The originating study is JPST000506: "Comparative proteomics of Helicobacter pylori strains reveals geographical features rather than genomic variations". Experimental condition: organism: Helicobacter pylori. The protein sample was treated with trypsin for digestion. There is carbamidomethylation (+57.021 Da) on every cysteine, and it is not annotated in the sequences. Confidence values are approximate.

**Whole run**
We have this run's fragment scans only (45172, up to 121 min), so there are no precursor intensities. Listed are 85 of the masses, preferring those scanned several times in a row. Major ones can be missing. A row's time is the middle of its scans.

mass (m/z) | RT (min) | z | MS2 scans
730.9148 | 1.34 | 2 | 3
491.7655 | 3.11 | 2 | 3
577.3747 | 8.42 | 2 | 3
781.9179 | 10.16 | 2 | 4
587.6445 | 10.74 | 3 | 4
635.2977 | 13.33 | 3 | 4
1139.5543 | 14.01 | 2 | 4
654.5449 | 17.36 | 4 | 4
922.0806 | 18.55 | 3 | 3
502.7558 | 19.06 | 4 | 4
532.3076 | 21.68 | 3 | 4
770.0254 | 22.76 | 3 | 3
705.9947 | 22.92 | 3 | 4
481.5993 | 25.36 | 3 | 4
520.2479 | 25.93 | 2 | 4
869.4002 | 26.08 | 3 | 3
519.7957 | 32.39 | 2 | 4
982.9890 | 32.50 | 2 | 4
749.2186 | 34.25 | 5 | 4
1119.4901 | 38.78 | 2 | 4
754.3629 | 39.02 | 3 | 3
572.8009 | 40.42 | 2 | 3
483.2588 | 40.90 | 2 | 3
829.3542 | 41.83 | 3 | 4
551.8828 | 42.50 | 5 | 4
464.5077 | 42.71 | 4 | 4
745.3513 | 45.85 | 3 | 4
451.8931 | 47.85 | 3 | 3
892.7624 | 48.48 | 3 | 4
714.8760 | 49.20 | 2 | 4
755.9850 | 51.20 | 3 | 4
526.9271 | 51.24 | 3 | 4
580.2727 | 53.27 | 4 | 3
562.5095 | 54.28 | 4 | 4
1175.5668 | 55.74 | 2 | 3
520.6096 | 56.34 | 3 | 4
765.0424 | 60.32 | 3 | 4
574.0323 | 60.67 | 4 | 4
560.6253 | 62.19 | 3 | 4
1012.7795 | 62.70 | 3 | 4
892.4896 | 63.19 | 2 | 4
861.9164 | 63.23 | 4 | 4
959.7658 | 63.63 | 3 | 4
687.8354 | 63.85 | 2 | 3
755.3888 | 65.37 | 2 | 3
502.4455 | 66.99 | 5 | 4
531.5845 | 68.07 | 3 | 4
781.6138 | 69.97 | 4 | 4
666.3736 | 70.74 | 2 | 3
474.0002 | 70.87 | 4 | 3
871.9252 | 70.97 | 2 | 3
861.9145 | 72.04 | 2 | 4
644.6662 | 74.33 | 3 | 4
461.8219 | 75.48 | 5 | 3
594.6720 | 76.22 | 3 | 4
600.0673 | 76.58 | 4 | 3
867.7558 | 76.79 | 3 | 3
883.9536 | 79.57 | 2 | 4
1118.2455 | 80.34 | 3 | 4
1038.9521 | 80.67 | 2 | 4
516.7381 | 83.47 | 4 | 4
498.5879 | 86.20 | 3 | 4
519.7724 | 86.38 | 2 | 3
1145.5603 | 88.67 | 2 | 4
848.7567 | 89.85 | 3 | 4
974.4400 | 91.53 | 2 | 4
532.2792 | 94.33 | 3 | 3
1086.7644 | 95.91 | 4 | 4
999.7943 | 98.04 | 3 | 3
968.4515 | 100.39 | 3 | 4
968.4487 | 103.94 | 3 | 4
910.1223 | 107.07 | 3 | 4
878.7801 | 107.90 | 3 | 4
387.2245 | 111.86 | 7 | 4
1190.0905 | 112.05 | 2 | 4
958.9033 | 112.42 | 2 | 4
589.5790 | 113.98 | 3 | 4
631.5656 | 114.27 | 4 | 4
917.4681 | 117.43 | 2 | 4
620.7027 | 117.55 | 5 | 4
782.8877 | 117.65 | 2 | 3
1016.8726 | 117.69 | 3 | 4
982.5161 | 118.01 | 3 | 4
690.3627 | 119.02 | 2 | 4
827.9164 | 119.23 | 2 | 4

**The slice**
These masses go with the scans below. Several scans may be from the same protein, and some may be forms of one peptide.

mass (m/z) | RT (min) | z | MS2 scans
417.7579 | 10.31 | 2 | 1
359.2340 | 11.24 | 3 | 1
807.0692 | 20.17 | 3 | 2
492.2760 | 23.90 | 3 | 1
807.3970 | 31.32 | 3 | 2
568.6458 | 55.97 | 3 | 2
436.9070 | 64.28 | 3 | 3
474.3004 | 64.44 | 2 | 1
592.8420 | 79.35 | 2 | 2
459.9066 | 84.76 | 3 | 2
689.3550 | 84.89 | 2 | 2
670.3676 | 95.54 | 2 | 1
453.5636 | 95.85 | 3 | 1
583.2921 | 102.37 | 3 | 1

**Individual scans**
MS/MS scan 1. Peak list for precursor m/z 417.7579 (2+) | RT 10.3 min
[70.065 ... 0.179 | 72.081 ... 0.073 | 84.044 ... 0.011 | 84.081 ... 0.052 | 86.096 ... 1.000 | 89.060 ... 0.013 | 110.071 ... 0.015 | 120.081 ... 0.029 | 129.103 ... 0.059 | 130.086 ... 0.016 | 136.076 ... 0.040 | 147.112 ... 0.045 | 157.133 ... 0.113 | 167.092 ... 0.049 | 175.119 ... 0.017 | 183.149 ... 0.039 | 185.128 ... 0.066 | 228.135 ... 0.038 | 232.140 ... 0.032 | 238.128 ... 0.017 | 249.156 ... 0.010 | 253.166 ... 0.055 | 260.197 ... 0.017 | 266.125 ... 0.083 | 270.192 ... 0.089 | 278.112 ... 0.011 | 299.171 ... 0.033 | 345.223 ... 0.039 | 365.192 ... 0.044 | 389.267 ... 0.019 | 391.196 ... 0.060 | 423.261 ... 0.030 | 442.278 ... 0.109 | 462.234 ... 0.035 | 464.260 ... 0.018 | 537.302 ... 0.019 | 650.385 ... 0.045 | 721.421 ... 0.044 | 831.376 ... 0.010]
Fragment matches: y1 (147.112); y2 (260.197); y3 (423.261); y4 (537.302); y5 (650.385); y6 (721.421); b2 (185.128); y1-H2O (129.103); y1-NH3 (130.086); a2 (157.133); IN internal (228.135); NY internal (278.112); AIN internal (299.171); INY internal (391.196); AINY internal (462.234); immonium K-NH3 (84.081); immonium L/I (86.096); immonium Y (136.076)
Rank 1: LAINYLK [favoured]; else IALNYLK [outside chance]
Mass alone cannot separate the I and L versions.
From: Lipoprotein (F7218_01875, A0A7K1NZ10)

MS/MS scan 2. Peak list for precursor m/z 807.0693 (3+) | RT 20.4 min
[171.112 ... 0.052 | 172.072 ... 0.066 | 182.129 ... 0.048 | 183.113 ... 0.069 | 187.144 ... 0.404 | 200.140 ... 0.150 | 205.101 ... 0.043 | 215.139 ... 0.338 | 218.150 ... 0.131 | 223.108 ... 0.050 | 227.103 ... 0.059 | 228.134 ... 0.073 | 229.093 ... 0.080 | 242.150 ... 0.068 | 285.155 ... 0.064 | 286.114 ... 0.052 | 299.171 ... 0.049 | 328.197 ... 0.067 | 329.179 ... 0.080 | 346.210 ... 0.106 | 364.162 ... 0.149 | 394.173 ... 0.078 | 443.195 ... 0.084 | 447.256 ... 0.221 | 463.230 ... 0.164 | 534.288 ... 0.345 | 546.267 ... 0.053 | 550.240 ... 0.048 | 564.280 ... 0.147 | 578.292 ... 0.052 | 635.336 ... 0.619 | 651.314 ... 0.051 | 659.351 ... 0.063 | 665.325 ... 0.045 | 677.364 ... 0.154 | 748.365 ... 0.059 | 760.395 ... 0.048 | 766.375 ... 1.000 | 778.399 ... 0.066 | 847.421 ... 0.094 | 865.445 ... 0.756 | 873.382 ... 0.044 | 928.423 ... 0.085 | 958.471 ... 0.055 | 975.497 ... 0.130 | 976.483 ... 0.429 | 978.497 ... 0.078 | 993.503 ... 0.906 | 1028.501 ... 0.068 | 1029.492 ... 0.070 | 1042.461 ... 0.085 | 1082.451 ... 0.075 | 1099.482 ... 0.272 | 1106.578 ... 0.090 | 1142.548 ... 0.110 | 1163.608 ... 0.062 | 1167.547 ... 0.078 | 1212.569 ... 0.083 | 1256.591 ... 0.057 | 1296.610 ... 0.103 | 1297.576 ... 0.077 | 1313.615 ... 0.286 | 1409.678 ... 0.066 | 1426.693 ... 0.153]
Fragment matches: y2 (218.150); y3 (346.210); y4 (447.256); y5 (534.288); y6 (635.336); y7 (766.375); y9 (993.503); y10 (1106.578); y11 (1163.608); b2 (215.139); b5 (578.292); b6 (677.364); b8 (865.445); b9 (1028.501); b10 (1142.548); b11 (1256.591); b12 (1313.615); b13 (1426.693); y2-H2O (200.140); y3-H2O (328.197); y3-NH3 (329.179); y7-H2O (748.365); y9-H2O (975.497); y9-NH3 (976.483); b6-H2O (659.351); b7-H2O (760.395); b13-NH3 (1409.678); a2 (187.144); GI internal (171.112); NG internal (172.072); PE internal (227.103); QV internal (228.134); NN internal (229.093); IQ internal (242.150); NGI internal (285.155); NNG internal (286.114); GIQ internal (299.171); PEH internal (364.162); PEHV internal (463.230); PEHVT internal (564.280); PEHVTS internal (651.314)
Rank 1: ITPEHVTSYNNGIQVMTSTQAK [secure]
From: Lipoprotein (F7218_01875, A0A7K1NZ10)

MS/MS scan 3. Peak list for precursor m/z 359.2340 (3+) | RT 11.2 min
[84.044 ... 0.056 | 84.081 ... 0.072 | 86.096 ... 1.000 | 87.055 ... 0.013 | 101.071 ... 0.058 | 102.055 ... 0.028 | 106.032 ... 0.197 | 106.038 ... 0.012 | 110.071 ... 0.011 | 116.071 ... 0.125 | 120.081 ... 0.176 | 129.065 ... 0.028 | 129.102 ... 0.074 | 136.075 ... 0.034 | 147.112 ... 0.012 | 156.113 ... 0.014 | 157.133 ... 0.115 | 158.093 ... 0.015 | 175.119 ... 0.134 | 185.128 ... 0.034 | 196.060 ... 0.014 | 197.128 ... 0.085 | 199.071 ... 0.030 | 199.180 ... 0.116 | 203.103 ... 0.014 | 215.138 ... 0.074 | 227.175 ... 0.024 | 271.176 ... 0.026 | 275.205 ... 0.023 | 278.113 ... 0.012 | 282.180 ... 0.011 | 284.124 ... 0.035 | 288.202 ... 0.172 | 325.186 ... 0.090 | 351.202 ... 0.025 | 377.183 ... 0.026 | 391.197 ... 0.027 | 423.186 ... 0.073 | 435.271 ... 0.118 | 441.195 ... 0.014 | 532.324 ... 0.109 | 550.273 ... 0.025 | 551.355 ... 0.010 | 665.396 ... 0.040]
Fragment matches: y1 (147.112); y2 (275.205); y4 (551.355); y5 (665.396); b2 (227.175); y1-H2O (129.102); a2 (199.180); INY internal (391.197); immonium K-NH3 (84.081); immonium L/I (86.096); immonium N (87.055); immonium Y (136.075)
Rank 1: ILAINYLKK [favoured]
From: Lipoprotein (F7218_01875, A0A7K1NZ10), if the peptide is right

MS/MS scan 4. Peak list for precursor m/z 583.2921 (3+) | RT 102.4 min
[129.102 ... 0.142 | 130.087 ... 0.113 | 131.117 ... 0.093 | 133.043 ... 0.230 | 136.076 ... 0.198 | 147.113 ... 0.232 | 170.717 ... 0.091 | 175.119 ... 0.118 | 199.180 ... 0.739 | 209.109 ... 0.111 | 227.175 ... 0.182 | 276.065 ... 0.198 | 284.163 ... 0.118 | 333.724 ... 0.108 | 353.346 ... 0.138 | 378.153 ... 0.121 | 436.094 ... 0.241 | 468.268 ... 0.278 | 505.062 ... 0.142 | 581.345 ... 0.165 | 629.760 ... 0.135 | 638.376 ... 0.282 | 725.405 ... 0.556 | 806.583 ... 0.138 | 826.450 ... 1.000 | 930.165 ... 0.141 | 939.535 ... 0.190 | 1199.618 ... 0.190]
Fragment matches: y1 (175.119); y4 (468.268); y5 (581.345); y6 (638.376); y7 (725.405); y8 (826.450); y9 (939.535); b2 (227.175); a2 (199.180); CD internal (276.065); CDC internal (436.094); immonium C(cam) (133.043)
Rank 1: ILCDCFLTSGLGHVR [secure]
From: CMP-N-acetylneuraminic acid synthetase (HGK51_01665, A0ABD7CE94)

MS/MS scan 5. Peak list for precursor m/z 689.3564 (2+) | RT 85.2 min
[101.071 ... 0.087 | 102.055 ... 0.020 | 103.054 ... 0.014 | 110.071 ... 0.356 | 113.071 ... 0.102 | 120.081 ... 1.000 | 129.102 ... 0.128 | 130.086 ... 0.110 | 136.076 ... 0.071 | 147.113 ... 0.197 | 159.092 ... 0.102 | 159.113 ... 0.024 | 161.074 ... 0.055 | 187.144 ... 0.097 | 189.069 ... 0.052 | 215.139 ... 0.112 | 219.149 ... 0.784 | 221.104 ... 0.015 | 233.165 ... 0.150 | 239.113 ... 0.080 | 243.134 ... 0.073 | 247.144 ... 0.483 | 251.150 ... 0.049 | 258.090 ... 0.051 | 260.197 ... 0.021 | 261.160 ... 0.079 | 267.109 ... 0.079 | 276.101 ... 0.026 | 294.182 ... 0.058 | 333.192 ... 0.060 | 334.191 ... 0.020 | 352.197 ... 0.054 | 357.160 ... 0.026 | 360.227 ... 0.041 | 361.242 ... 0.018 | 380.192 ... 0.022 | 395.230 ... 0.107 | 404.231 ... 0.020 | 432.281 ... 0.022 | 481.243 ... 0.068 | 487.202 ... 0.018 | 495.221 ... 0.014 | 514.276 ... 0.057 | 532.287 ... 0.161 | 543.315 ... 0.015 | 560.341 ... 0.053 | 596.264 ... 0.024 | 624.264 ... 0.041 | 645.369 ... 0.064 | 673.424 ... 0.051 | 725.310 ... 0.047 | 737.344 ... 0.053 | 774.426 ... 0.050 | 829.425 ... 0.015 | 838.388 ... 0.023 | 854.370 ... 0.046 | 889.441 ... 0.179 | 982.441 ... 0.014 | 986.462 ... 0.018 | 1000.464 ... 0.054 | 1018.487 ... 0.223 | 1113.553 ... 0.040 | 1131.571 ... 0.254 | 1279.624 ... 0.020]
Fragment matches: y1 (147.113); y2 (294.182); y3 (395.230); y4 (532.287); y5 (645.369); y7 (889.441); y8 (1018.487); y9 (1131.571); b2 (247.144); b3 (360.227); y1-H2O (129.102); y1-NH3 (130.086); y4-H2O (514.276); y8-H2O (1000.464); y9-H2O (1113.553); a2 (219.149); LE-CO internal (215.139); HT-H2O internal (221.104); FL-CO internal (233.165); HT internal (239.113); LE internal (243.134); IH internal (251.150); FL internal (261.160); IHT internal (352.197); EIH internal (380.192); EIHT internal (481.243); LEDE internal (487.202); DEIH internal (495.221); immonium E (102.055); immonium H (110.071); immonium F (120.081)
Rank 1: VFLEDEIHTFK [secure]
From: Lipoprotein (F7218_01875, A0A7K1NZ10)

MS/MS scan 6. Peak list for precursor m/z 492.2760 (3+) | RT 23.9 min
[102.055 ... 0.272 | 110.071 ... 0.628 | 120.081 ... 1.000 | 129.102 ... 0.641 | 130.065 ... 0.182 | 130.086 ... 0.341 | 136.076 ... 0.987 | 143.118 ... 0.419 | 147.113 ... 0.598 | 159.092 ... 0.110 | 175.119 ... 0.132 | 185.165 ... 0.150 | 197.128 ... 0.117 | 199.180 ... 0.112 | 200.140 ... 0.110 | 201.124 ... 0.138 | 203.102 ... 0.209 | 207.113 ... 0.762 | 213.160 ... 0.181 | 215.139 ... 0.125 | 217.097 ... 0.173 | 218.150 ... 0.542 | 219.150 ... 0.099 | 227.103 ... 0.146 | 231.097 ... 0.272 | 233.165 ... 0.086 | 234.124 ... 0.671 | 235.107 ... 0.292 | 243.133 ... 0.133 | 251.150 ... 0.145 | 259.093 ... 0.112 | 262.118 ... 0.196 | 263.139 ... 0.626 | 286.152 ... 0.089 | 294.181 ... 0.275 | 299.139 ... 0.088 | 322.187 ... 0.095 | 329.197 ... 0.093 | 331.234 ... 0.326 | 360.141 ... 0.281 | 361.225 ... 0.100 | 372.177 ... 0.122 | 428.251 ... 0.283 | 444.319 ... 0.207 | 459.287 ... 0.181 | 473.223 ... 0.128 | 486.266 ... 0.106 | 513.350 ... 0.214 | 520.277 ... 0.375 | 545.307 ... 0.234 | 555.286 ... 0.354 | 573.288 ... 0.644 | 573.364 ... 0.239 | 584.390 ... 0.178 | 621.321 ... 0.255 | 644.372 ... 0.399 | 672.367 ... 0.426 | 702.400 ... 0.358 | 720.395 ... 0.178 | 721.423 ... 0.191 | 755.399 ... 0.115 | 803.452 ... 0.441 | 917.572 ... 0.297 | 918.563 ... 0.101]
Fragment matches: y1 (147.113); y2 (218.150); y3 (331.234); y4 (444.319); y5 (573.364); y6 (702.400); y7 (803.452); b2 (286.152); b4 (486.266); b6 (672.367); y1-H2O (129.102); y1-NH3 (130.086); y2-H2O (200.140); y2-NH3 (201.124); b5-H2O (555.286); b7-H2O (755.399); a1 (102.055); a6 (644.372); TEE internal (360.141); EEI internal (372.177); TEEI internal (473.223)
Rank 1: ERLSSVTEEIIAK [secure]
From: Uncharacterized protein (HG562_01950, A0AAE7TS88)

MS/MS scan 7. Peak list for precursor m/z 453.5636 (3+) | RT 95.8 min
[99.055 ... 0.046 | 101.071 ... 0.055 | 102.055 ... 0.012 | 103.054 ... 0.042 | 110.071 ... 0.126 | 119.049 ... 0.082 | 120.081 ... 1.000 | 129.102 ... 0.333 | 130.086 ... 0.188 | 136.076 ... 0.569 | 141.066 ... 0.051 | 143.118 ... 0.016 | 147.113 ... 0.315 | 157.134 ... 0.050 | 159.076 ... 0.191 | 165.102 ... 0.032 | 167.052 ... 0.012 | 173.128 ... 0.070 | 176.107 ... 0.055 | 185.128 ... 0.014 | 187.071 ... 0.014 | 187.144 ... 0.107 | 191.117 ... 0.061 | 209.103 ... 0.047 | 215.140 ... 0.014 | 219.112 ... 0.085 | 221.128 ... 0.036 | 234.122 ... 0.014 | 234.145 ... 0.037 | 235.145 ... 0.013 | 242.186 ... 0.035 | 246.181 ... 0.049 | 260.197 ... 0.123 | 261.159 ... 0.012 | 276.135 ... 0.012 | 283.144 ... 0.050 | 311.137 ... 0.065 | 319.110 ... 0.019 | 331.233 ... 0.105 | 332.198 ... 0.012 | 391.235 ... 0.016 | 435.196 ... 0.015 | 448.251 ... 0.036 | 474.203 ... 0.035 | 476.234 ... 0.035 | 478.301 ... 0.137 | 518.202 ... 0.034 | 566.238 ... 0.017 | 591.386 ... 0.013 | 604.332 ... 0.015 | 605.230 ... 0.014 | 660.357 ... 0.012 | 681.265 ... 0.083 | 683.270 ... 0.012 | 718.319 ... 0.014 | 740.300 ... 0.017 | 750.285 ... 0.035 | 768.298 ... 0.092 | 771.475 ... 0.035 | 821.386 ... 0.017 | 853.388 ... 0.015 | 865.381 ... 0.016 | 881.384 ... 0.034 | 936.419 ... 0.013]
Fragment matches: y1 (147.113); y2 (260.197); y3 (331.233); y4 (478.301); y5 (591.386); b3 (435.196); b4 (566.238); b5 (681.265); b6 (768.298); b7 (881.384); y1-H2O (129.102); y1-NH3 (130.086); y2-H2O (242.186); b6-H2O (750.285); a6 (740.300); a7 (853.388); AL-CO internal (157.134); AL internal (185.128); FA-CO internal (191.117); FA internal (219.112); LF internal (261.159); LFA internal (332.198); DRMD internal (518.202); immonium F (120.081); immonium Y (136.076)
Rank 1: YDRMDSLFALK [secure]
From: ATP-dependent Clp protease ATP-binding subunit ClpX (clpX, A0AB36S433)

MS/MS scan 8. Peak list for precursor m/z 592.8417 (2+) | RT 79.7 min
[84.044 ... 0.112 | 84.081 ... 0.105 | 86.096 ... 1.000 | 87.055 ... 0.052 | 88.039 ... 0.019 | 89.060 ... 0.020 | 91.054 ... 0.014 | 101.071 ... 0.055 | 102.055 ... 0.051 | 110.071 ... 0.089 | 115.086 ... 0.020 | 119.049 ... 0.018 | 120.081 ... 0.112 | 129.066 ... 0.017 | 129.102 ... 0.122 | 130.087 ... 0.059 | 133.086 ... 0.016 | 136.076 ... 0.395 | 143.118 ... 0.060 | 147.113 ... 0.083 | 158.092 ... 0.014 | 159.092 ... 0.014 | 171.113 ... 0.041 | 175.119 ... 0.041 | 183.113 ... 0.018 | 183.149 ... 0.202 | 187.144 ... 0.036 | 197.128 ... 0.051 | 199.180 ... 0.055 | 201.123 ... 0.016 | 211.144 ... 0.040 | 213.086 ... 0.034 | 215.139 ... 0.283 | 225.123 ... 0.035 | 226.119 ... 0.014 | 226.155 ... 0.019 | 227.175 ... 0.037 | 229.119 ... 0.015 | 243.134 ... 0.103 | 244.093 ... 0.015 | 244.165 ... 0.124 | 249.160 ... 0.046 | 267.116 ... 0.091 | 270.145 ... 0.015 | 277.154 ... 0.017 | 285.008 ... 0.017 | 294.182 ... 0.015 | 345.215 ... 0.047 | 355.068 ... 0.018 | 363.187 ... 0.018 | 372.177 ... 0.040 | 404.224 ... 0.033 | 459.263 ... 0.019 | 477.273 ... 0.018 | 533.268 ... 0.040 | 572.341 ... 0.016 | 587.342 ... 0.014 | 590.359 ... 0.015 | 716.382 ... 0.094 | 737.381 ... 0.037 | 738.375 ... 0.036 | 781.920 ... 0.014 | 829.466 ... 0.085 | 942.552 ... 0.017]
Fragment matches: y1 (147.113); y2 (244.165); y3 (345.215); y5 (587.342); y6 (716.382); y7 (829.466); y8 (942.552); b2 (243.134); y1-H2O (129.102); y1-NH3 (130.087); y2-H2O (226.155); b2-H2O (225.123); a1 (102.055); a2 (215.139); II-CO internal (199.180); II internal (227.175); IEE internal (372.177); immonium E-H2O (84.044); immonium K-NH3 (84.081); immonium L/I (86.096)
Rank 1: EIIIEEITPK [secure]
From: a variant or close relative of Campylobacter invasion antigen D C-terminal domain-containing protein (EGW01_03080, A0A3N5DHG6)

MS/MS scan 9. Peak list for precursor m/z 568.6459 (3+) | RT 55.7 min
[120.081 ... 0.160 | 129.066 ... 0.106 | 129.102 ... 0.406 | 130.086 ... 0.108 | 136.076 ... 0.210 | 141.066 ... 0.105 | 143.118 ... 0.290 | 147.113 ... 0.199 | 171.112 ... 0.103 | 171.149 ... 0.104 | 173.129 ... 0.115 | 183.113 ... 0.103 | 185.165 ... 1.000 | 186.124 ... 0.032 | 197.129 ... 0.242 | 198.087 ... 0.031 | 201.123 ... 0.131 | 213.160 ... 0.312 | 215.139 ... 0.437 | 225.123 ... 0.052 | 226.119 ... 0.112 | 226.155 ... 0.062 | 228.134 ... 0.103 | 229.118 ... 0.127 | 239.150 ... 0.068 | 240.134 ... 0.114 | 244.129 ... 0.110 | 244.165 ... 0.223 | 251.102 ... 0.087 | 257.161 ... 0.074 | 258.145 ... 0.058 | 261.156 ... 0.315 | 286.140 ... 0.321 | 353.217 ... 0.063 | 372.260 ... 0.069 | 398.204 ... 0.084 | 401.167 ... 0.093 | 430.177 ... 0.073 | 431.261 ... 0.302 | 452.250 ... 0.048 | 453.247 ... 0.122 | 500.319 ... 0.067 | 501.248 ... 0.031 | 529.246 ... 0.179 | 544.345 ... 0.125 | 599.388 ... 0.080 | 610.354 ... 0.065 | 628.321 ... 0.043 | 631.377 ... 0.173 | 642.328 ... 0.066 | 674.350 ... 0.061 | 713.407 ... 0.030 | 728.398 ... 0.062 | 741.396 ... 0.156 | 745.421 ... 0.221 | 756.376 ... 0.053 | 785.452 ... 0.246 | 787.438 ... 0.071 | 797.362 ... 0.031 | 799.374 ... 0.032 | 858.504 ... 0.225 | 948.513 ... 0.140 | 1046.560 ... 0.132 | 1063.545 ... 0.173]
Fragment matches: -
Rank 1: no peptide assigned

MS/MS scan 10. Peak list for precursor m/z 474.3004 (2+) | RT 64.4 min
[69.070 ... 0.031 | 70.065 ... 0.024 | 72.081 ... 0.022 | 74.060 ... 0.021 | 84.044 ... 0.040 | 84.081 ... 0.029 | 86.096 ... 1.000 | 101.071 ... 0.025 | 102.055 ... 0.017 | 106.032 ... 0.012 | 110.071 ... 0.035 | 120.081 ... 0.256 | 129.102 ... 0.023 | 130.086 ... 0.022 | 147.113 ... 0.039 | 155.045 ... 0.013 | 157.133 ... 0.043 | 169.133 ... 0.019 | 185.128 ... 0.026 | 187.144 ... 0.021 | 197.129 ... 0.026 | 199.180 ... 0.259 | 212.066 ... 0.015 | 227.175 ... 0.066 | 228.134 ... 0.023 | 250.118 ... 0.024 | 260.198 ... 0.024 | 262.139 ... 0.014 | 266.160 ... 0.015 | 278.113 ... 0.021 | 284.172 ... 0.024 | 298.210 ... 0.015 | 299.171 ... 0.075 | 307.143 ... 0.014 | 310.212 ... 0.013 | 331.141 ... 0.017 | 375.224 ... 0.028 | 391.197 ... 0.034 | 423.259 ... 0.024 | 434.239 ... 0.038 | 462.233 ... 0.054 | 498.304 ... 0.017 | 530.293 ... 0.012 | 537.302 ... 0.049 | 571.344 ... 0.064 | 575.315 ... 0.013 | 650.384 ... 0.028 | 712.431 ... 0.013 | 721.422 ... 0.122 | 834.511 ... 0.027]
Fragment matches: y1 (147.113); y2 (260.198); y3 (423.259); y4 (537.302); y5 (650.384); y6 (721.422); y7 (834.511); b2 (227.175); b3 (298.210); y1-H2O (129.102); y1-NH3 (130.086); a2 (199.180); LA-CO internal (157.133); LA internal (185.128); IN internal (228.134); NY-CO internal (250.118); NY internal (278.113); AIN internal (299.171); INY internal (391.197); AINY internal (462.233); immonium K-NH3 (84.081); immonium L/I (86.096)
Rank 1: ILAINYLK [secure]
From: Lipoprotein (F7218_01875, A0A7K1NZ10)

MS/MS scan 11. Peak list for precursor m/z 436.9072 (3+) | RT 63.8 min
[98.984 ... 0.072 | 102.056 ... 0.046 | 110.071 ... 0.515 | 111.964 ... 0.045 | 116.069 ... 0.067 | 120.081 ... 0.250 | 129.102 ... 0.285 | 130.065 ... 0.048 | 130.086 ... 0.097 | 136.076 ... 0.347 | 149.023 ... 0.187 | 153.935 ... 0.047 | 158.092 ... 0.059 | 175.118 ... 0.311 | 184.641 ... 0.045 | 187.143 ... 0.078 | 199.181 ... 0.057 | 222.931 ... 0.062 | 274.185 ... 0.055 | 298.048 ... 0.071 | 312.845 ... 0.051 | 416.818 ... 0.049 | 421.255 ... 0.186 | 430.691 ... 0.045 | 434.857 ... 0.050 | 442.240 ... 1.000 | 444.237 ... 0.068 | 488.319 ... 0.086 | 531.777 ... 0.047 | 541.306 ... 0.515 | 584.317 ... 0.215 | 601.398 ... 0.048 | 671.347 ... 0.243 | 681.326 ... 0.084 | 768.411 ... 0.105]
Fragment matches: -
Rank 1: unassigned

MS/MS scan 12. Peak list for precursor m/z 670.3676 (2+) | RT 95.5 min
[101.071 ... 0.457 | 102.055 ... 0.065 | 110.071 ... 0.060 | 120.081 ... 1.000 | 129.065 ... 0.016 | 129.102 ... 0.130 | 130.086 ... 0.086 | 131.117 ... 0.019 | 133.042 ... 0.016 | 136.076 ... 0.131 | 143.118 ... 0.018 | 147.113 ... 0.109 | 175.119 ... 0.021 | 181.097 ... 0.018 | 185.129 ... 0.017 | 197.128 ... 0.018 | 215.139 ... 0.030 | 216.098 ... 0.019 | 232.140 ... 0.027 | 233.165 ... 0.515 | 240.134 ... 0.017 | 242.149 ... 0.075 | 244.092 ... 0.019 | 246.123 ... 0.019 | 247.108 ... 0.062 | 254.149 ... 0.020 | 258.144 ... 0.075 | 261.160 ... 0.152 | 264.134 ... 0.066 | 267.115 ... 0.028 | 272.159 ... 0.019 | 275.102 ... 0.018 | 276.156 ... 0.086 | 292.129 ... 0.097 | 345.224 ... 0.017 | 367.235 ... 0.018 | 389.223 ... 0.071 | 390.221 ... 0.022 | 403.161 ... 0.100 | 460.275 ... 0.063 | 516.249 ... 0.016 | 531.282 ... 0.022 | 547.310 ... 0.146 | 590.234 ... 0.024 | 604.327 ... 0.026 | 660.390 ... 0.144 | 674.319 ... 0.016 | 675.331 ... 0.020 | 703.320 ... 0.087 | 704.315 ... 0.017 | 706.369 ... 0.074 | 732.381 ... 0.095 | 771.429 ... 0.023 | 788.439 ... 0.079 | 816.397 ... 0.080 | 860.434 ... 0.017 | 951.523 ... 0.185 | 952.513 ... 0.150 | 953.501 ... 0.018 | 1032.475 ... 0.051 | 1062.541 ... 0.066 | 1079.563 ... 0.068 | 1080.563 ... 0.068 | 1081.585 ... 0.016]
Fragment matches: y1 (147.113); y2 (276.156); y4 (460.275); y5 (547.310); y6 (660.390); y7 (788.439); y8 (951.523); y9 (1079.563); b2 (261.160); b3 (389.223); y1-H2O (129.102); y1-NH3 (130.086); y2-H2O (258.144); y7-NH3 (771.429); y9-NH3 (1062.541); y9-H2O 2+ (531.282); a2 (233.165); AL internal (185.129); LQ internal (242.149); LSA-H2O internal (254.149); QY-CO internal (264.134); LSA internal (272.159); QY internal (292.129); immonium Q (101.071); immonium E (102.055); immonium F (120.081); immonium Y (136.076); y9 M+1 (1080.563)
Rank 1: FLQYQLSALEK [secure]
From: Campylobacter invasion antigen D C-terminal domain-containing protein (EGW01_03080, A0A3N5DHG6)

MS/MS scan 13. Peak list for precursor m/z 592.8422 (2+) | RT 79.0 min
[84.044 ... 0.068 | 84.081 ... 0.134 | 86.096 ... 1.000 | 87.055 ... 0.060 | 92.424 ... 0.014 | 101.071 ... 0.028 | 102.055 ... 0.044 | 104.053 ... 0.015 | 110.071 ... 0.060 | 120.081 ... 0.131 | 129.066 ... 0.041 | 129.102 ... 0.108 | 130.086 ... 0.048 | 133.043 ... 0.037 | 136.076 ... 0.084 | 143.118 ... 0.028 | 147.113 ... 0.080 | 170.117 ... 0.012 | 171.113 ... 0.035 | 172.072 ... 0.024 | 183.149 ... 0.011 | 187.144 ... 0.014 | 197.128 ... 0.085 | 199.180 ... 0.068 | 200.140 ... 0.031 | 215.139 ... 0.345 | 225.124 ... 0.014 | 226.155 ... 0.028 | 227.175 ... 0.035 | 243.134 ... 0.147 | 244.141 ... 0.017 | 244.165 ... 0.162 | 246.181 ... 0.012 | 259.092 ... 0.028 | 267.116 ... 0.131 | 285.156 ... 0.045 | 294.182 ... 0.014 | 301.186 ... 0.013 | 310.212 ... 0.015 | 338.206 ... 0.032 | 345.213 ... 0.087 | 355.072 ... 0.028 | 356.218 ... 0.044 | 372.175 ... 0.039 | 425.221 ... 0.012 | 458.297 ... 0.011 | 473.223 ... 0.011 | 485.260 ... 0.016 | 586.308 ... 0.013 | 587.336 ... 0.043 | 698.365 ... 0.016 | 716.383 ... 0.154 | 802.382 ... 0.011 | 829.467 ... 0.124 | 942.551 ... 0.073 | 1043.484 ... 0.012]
The same precursor as scan 8. The peaks in common include that scan's b2, y1, y2, y3, y5, y6, y7 and y8.
Fragment matches: y1 (147.113); y2 (244.165); y3 (345.213); y4 (458.297); y5 (587.336); y6 (716.383); y7 (829.467); y8 (942.551); b2 (243.134); b3 (356.218); y1-H2O (129.102); y1-NH3 (130.086); y2-H2O (226.155); b2-H2O (225.124); b3-H2O (338.206); a1 (102.055); a2 (215.139); II-CO internal (199.180); II internal (227.175); EE internal (259.092); IEE internal (372.175); EEIT internal (473.223); IIEE internal (485.260); immonium E-H2O (84.044); immonium K-NH3 (84.081); immonium L/I (86.096)
Rank 1: EIIIEEITPK [secure]
From: a variant or close relative of Campylobacter invasion antigen D C-terminal domain-containing protein (EGW01_03080, A0A3N5DHG6)

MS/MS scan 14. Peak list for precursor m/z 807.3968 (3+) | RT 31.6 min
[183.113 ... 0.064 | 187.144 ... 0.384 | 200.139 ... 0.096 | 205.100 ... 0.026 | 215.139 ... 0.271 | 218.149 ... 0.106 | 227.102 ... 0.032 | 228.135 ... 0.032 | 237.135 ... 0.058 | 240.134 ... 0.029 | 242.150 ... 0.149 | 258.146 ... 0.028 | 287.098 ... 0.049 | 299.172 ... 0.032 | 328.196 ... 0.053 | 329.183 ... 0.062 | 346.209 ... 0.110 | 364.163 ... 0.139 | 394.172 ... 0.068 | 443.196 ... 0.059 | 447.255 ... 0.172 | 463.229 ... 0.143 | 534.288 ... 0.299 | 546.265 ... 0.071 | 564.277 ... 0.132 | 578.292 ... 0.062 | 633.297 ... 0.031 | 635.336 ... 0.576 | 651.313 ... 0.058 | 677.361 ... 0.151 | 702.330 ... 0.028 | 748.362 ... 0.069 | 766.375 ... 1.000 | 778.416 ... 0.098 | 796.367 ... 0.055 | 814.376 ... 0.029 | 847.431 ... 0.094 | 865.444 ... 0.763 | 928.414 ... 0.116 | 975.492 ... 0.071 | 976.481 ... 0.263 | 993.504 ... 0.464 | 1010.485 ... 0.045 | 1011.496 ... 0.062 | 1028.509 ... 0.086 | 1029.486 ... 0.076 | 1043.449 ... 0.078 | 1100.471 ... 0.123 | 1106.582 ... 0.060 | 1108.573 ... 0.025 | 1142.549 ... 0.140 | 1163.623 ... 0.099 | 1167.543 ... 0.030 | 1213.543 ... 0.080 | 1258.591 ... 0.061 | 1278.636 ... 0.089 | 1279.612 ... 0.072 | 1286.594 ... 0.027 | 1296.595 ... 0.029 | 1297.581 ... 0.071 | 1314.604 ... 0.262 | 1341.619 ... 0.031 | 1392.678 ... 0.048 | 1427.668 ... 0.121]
Relative to scan 2, the neutral mass is about 0.98 Da heavier. Recurring here: that scan's y3, y4, y5, y6, y7, y9, y10 and y11. Moved by the same mass: that scan's b12 to 1314.604, b13 to 1427.668.
Fragment matches: y2 (218.149); y3 (346.209); y4 (447.255); y5 (534.288); y6 (635.336); y7 (766.375); y9 (993.504); y10 (1106.582); y11 (1163.623); y12 (1278.636); y13 (1392.678); b2 (215.139); b5 (578.292); b6 (677.361); b7 (778.416); b8 (865.444); b9 (1028.509); b10 (1142.549); b12 (1314.604); b13 (1427.668); y2-H2O (200.139); y3-H2O (328.196); y3-NH3 (329.183); y7-H2O (748.362); y9-H2O (975.492); y9-NH3 (976.481); b8-H2O (847.431); b9-H2O (1010.485); b12-H2O (1296.595); b12-NH3 (1297.581); b19-NH3 2+ (1029.486); a2 (187.144); a12 (1286.594); PE internal (227.102); QV internal (228.135); HV internal (237.135); IQ internal (242.150); NN[Deamidated]G internal (287.098); GIQ internal (299.172); PEH internal (364.163); PEHV internal (463.229); PEHVT internal (564.277); PEHVTS internal (651.313)
Rank 1: ITPEHVTSYNN[Deamidated]GIQVMTSTQAK [secure]
From: Lipoprotein (F7218_01875, A0A7K1NZ10)

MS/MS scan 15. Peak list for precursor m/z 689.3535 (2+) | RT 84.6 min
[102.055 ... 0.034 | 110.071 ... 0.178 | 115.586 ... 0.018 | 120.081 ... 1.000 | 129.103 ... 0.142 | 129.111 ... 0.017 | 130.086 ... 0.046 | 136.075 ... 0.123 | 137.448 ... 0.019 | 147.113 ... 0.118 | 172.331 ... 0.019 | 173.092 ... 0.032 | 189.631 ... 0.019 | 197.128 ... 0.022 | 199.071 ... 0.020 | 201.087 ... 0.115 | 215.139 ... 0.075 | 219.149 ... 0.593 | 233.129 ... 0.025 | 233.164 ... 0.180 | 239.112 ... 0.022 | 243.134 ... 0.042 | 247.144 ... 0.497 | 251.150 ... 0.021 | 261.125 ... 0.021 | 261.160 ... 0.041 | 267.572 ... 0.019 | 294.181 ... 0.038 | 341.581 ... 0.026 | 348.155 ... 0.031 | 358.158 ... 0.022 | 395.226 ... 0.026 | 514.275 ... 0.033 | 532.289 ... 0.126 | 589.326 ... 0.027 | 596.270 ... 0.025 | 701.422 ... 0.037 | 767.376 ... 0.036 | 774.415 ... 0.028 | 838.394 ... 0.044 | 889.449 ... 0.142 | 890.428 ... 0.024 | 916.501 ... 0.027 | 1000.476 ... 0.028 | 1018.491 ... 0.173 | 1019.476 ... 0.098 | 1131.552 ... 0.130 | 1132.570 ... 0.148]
The same precursor as scan 5. The peaks in common include that scan's b2, y1, y2, y3, y4, y7 and y8.
Fragment matches: y1 (147.113); y2 (294.181); y3 (395.226); y4 (532.289); y6 (774.415); y7 (889.449); y8 (1018.491); b2 (247.144); y1-H2O (129.103); y1-NH3 (130.086); y4-H2O (514.275); y8-H2O (1000.476); a2 (219.149); LE-CO internal (215.139); FL-CO internal (233.164); HT internal (239.112); LE internal (243.134); IH internal (251.150); FL internal (261.160); immonium E (102.055); immonium H (110.071); immonium F (120.081)
Rank 1: VFLEDEIHTFK [secure]
From: Lipoprotein (F7218_01875, A0A7K1NZ10)

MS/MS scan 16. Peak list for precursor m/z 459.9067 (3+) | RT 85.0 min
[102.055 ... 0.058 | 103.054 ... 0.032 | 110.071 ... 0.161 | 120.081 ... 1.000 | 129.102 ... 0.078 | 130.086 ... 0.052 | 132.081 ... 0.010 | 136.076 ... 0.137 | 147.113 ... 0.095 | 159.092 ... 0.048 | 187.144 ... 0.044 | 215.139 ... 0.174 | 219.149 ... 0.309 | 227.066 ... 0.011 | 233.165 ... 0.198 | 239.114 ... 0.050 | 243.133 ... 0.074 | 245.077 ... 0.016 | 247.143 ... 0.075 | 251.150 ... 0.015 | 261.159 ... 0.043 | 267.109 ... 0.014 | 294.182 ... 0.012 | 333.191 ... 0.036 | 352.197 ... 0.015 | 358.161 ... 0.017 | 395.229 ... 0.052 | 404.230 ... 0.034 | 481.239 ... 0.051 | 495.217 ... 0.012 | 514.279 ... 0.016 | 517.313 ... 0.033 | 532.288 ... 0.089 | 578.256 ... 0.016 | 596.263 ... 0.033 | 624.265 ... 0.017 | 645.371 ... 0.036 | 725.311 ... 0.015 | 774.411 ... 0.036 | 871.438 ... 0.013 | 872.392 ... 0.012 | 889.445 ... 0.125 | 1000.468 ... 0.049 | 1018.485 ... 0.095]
The same neutral mass as scan 5, at another charge and at about the same time. Shared peaks include scan 5's b2, y1, y2, y3, y4, y5, y7 and y8.
Fragment matches: y1 (147.113); y2 (294.182); y3 (395.229); y4 (532.288); y5 (645.371); y6 (774.411); y7 (889.445); y8 (1018.485); b2 (247.143); y1-H2O (129.102); y1-NH3 (130.086); y4-H2O (514.279); y7-H2O (871.438); y8-H2O (1000.468); a2 (219.149); ED-H2O internal (227.066); FL-CO internal (233.165); HT internal (239.114); LE internal (243.133); ED internal (245.077); IH internal (251.150); FL internal (261.159); LED internal (358.161); DEIH internal (495.217); immonium E (102.055); immonium H (110.071); immonium F (120.081)
Rank 1: VFLEDEIHTFK [secure]
From: Lipoprotein (F7218_01875, A0A7K1NZ10)
Probable second peptide in the scan: TLHEIYTLAWK (3+), giving b2 (215.139); y2 (333.191); b3 (352.197); y3 (404.230); b4 (481.239); y4 (517.313)

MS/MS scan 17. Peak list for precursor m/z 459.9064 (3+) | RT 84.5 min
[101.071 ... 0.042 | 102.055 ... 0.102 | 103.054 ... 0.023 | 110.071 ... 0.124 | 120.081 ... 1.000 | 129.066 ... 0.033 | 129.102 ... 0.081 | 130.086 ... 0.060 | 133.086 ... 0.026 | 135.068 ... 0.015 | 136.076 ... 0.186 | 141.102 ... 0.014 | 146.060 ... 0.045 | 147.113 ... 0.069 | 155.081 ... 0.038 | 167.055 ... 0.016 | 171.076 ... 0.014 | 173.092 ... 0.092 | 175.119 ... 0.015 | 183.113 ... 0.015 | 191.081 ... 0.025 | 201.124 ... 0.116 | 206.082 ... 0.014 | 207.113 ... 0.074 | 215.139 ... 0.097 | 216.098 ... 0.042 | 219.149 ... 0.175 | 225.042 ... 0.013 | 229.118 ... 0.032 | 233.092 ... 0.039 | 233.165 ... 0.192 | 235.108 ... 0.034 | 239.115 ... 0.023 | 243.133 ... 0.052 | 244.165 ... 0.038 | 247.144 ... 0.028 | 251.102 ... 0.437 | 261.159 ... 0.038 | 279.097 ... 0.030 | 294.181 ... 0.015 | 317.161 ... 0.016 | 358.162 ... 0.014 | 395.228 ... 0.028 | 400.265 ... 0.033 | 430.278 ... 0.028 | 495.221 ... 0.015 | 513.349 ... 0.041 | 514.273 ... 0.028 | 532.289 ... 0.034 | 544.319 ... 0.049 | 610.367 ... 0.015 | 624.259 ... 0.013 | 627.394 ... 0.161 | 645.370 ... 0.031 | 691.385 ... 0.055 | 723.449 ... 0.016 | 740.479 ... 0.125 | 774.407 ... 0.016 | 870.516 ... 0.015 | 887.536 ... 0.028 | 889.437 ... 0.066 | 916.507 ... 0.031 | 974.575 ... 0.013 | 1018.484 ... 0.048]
The same neutral mass as scan 5, at another charge. Shared peaks include that scan's b2, y1, y2, y3, y4, y5, y7 and y8.
Fragment matches: y1 (147.113); y2 (294.181); y3 (395.228); y4 (532.289); y5 (645.370); y6 (774.407); y7 (889.437); y8 (1018.484); b2 (247.144); y1-H2O (129.102); y1-NH3 (130.086); y4-H2O (514.273); a2 (219.149); LED internal (358.162); DEIH internal (495.221); immonium E (102.055); immonium H (110.071); immonium F (120.081)
Rank 1: VFLEDEIHTFK [secure]
From: Lipoprotein (F7218_01875, A0A7K1NZ10)

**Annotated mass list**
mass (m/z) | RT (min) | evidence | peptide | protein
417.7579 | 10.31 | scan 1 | LAINYLK (I or L uncertain) | Lipoprotein (A0A7K1NZ10)
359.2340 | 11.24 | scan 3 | ILAINYLKK (uncertain) | Lipoprotein (A0A7K1NZ10), if the peptide is right
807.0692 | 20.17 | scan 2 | ITPEHVTSYNNGIQVMTSTQAK | Lipoprotein (A0A7K1NZ10)
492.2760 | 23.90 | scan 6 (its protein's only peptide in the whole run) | ERLSSVTEEIIAK | Uncharacterized protein (A0AAE7TS88) (rests on one peptide)
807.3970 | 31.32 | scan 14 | ITPEHVTSYNN[Deamidated]GIQVMTSTQAK | Lipoprotein (A0A7K1NZ10)
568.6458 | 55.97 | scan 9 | unassigned | -
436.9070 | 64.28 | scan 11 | unassigned | -
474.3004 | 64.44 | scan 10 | ILAINYLK | Lipoprotein (A0A7K1NZ10)
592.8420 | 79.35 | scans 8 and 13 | EIIIEEITPK | a variant or close relative of Campylobacter invasion antigen D C-terminal domain-containing protein (A0A3N5DHG6)
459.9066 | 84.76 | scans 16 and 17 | VFLEDEIHTFK | Lipoprotein (A0A7K1NZ10)
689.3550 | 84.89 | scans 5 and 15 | VFLEDEIHTFK | Lipoprotein (A0A7K1NZ10)
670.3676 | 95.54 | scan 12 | FLQYQLSALEK | Campylobacter invasion antigen D C-terminal domain-containing protein (A0A3N5DHG6)
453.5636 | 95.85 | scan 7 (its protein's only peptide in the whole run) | YDRMDSLFALK | clpX (rests on one peptide)
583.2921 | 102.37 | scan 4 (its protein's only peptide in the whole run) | ILCDCFLTSGLGHVR | CMP-N-acetylneuraminic acid synthetase (A0ABD7CE94) (rests on one peptide)

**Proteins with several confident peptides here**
- Scans 1, 2, 5, 10, 14, 15, 16 and 17: 4 peptides of Lipoprotein (F7218_01875, A0A7K1NZ10). These scans cover residues 21-42, 181-188 and 220-230 of its 236 residues. Scan 3 may belong here too.
- Scans 8, 12 and 13: 2 peptides of Campylobacter invasion antigen D C-terminal domain-containing protein (EGW01_03080, A0A3N5DHG6) or of its close relatives.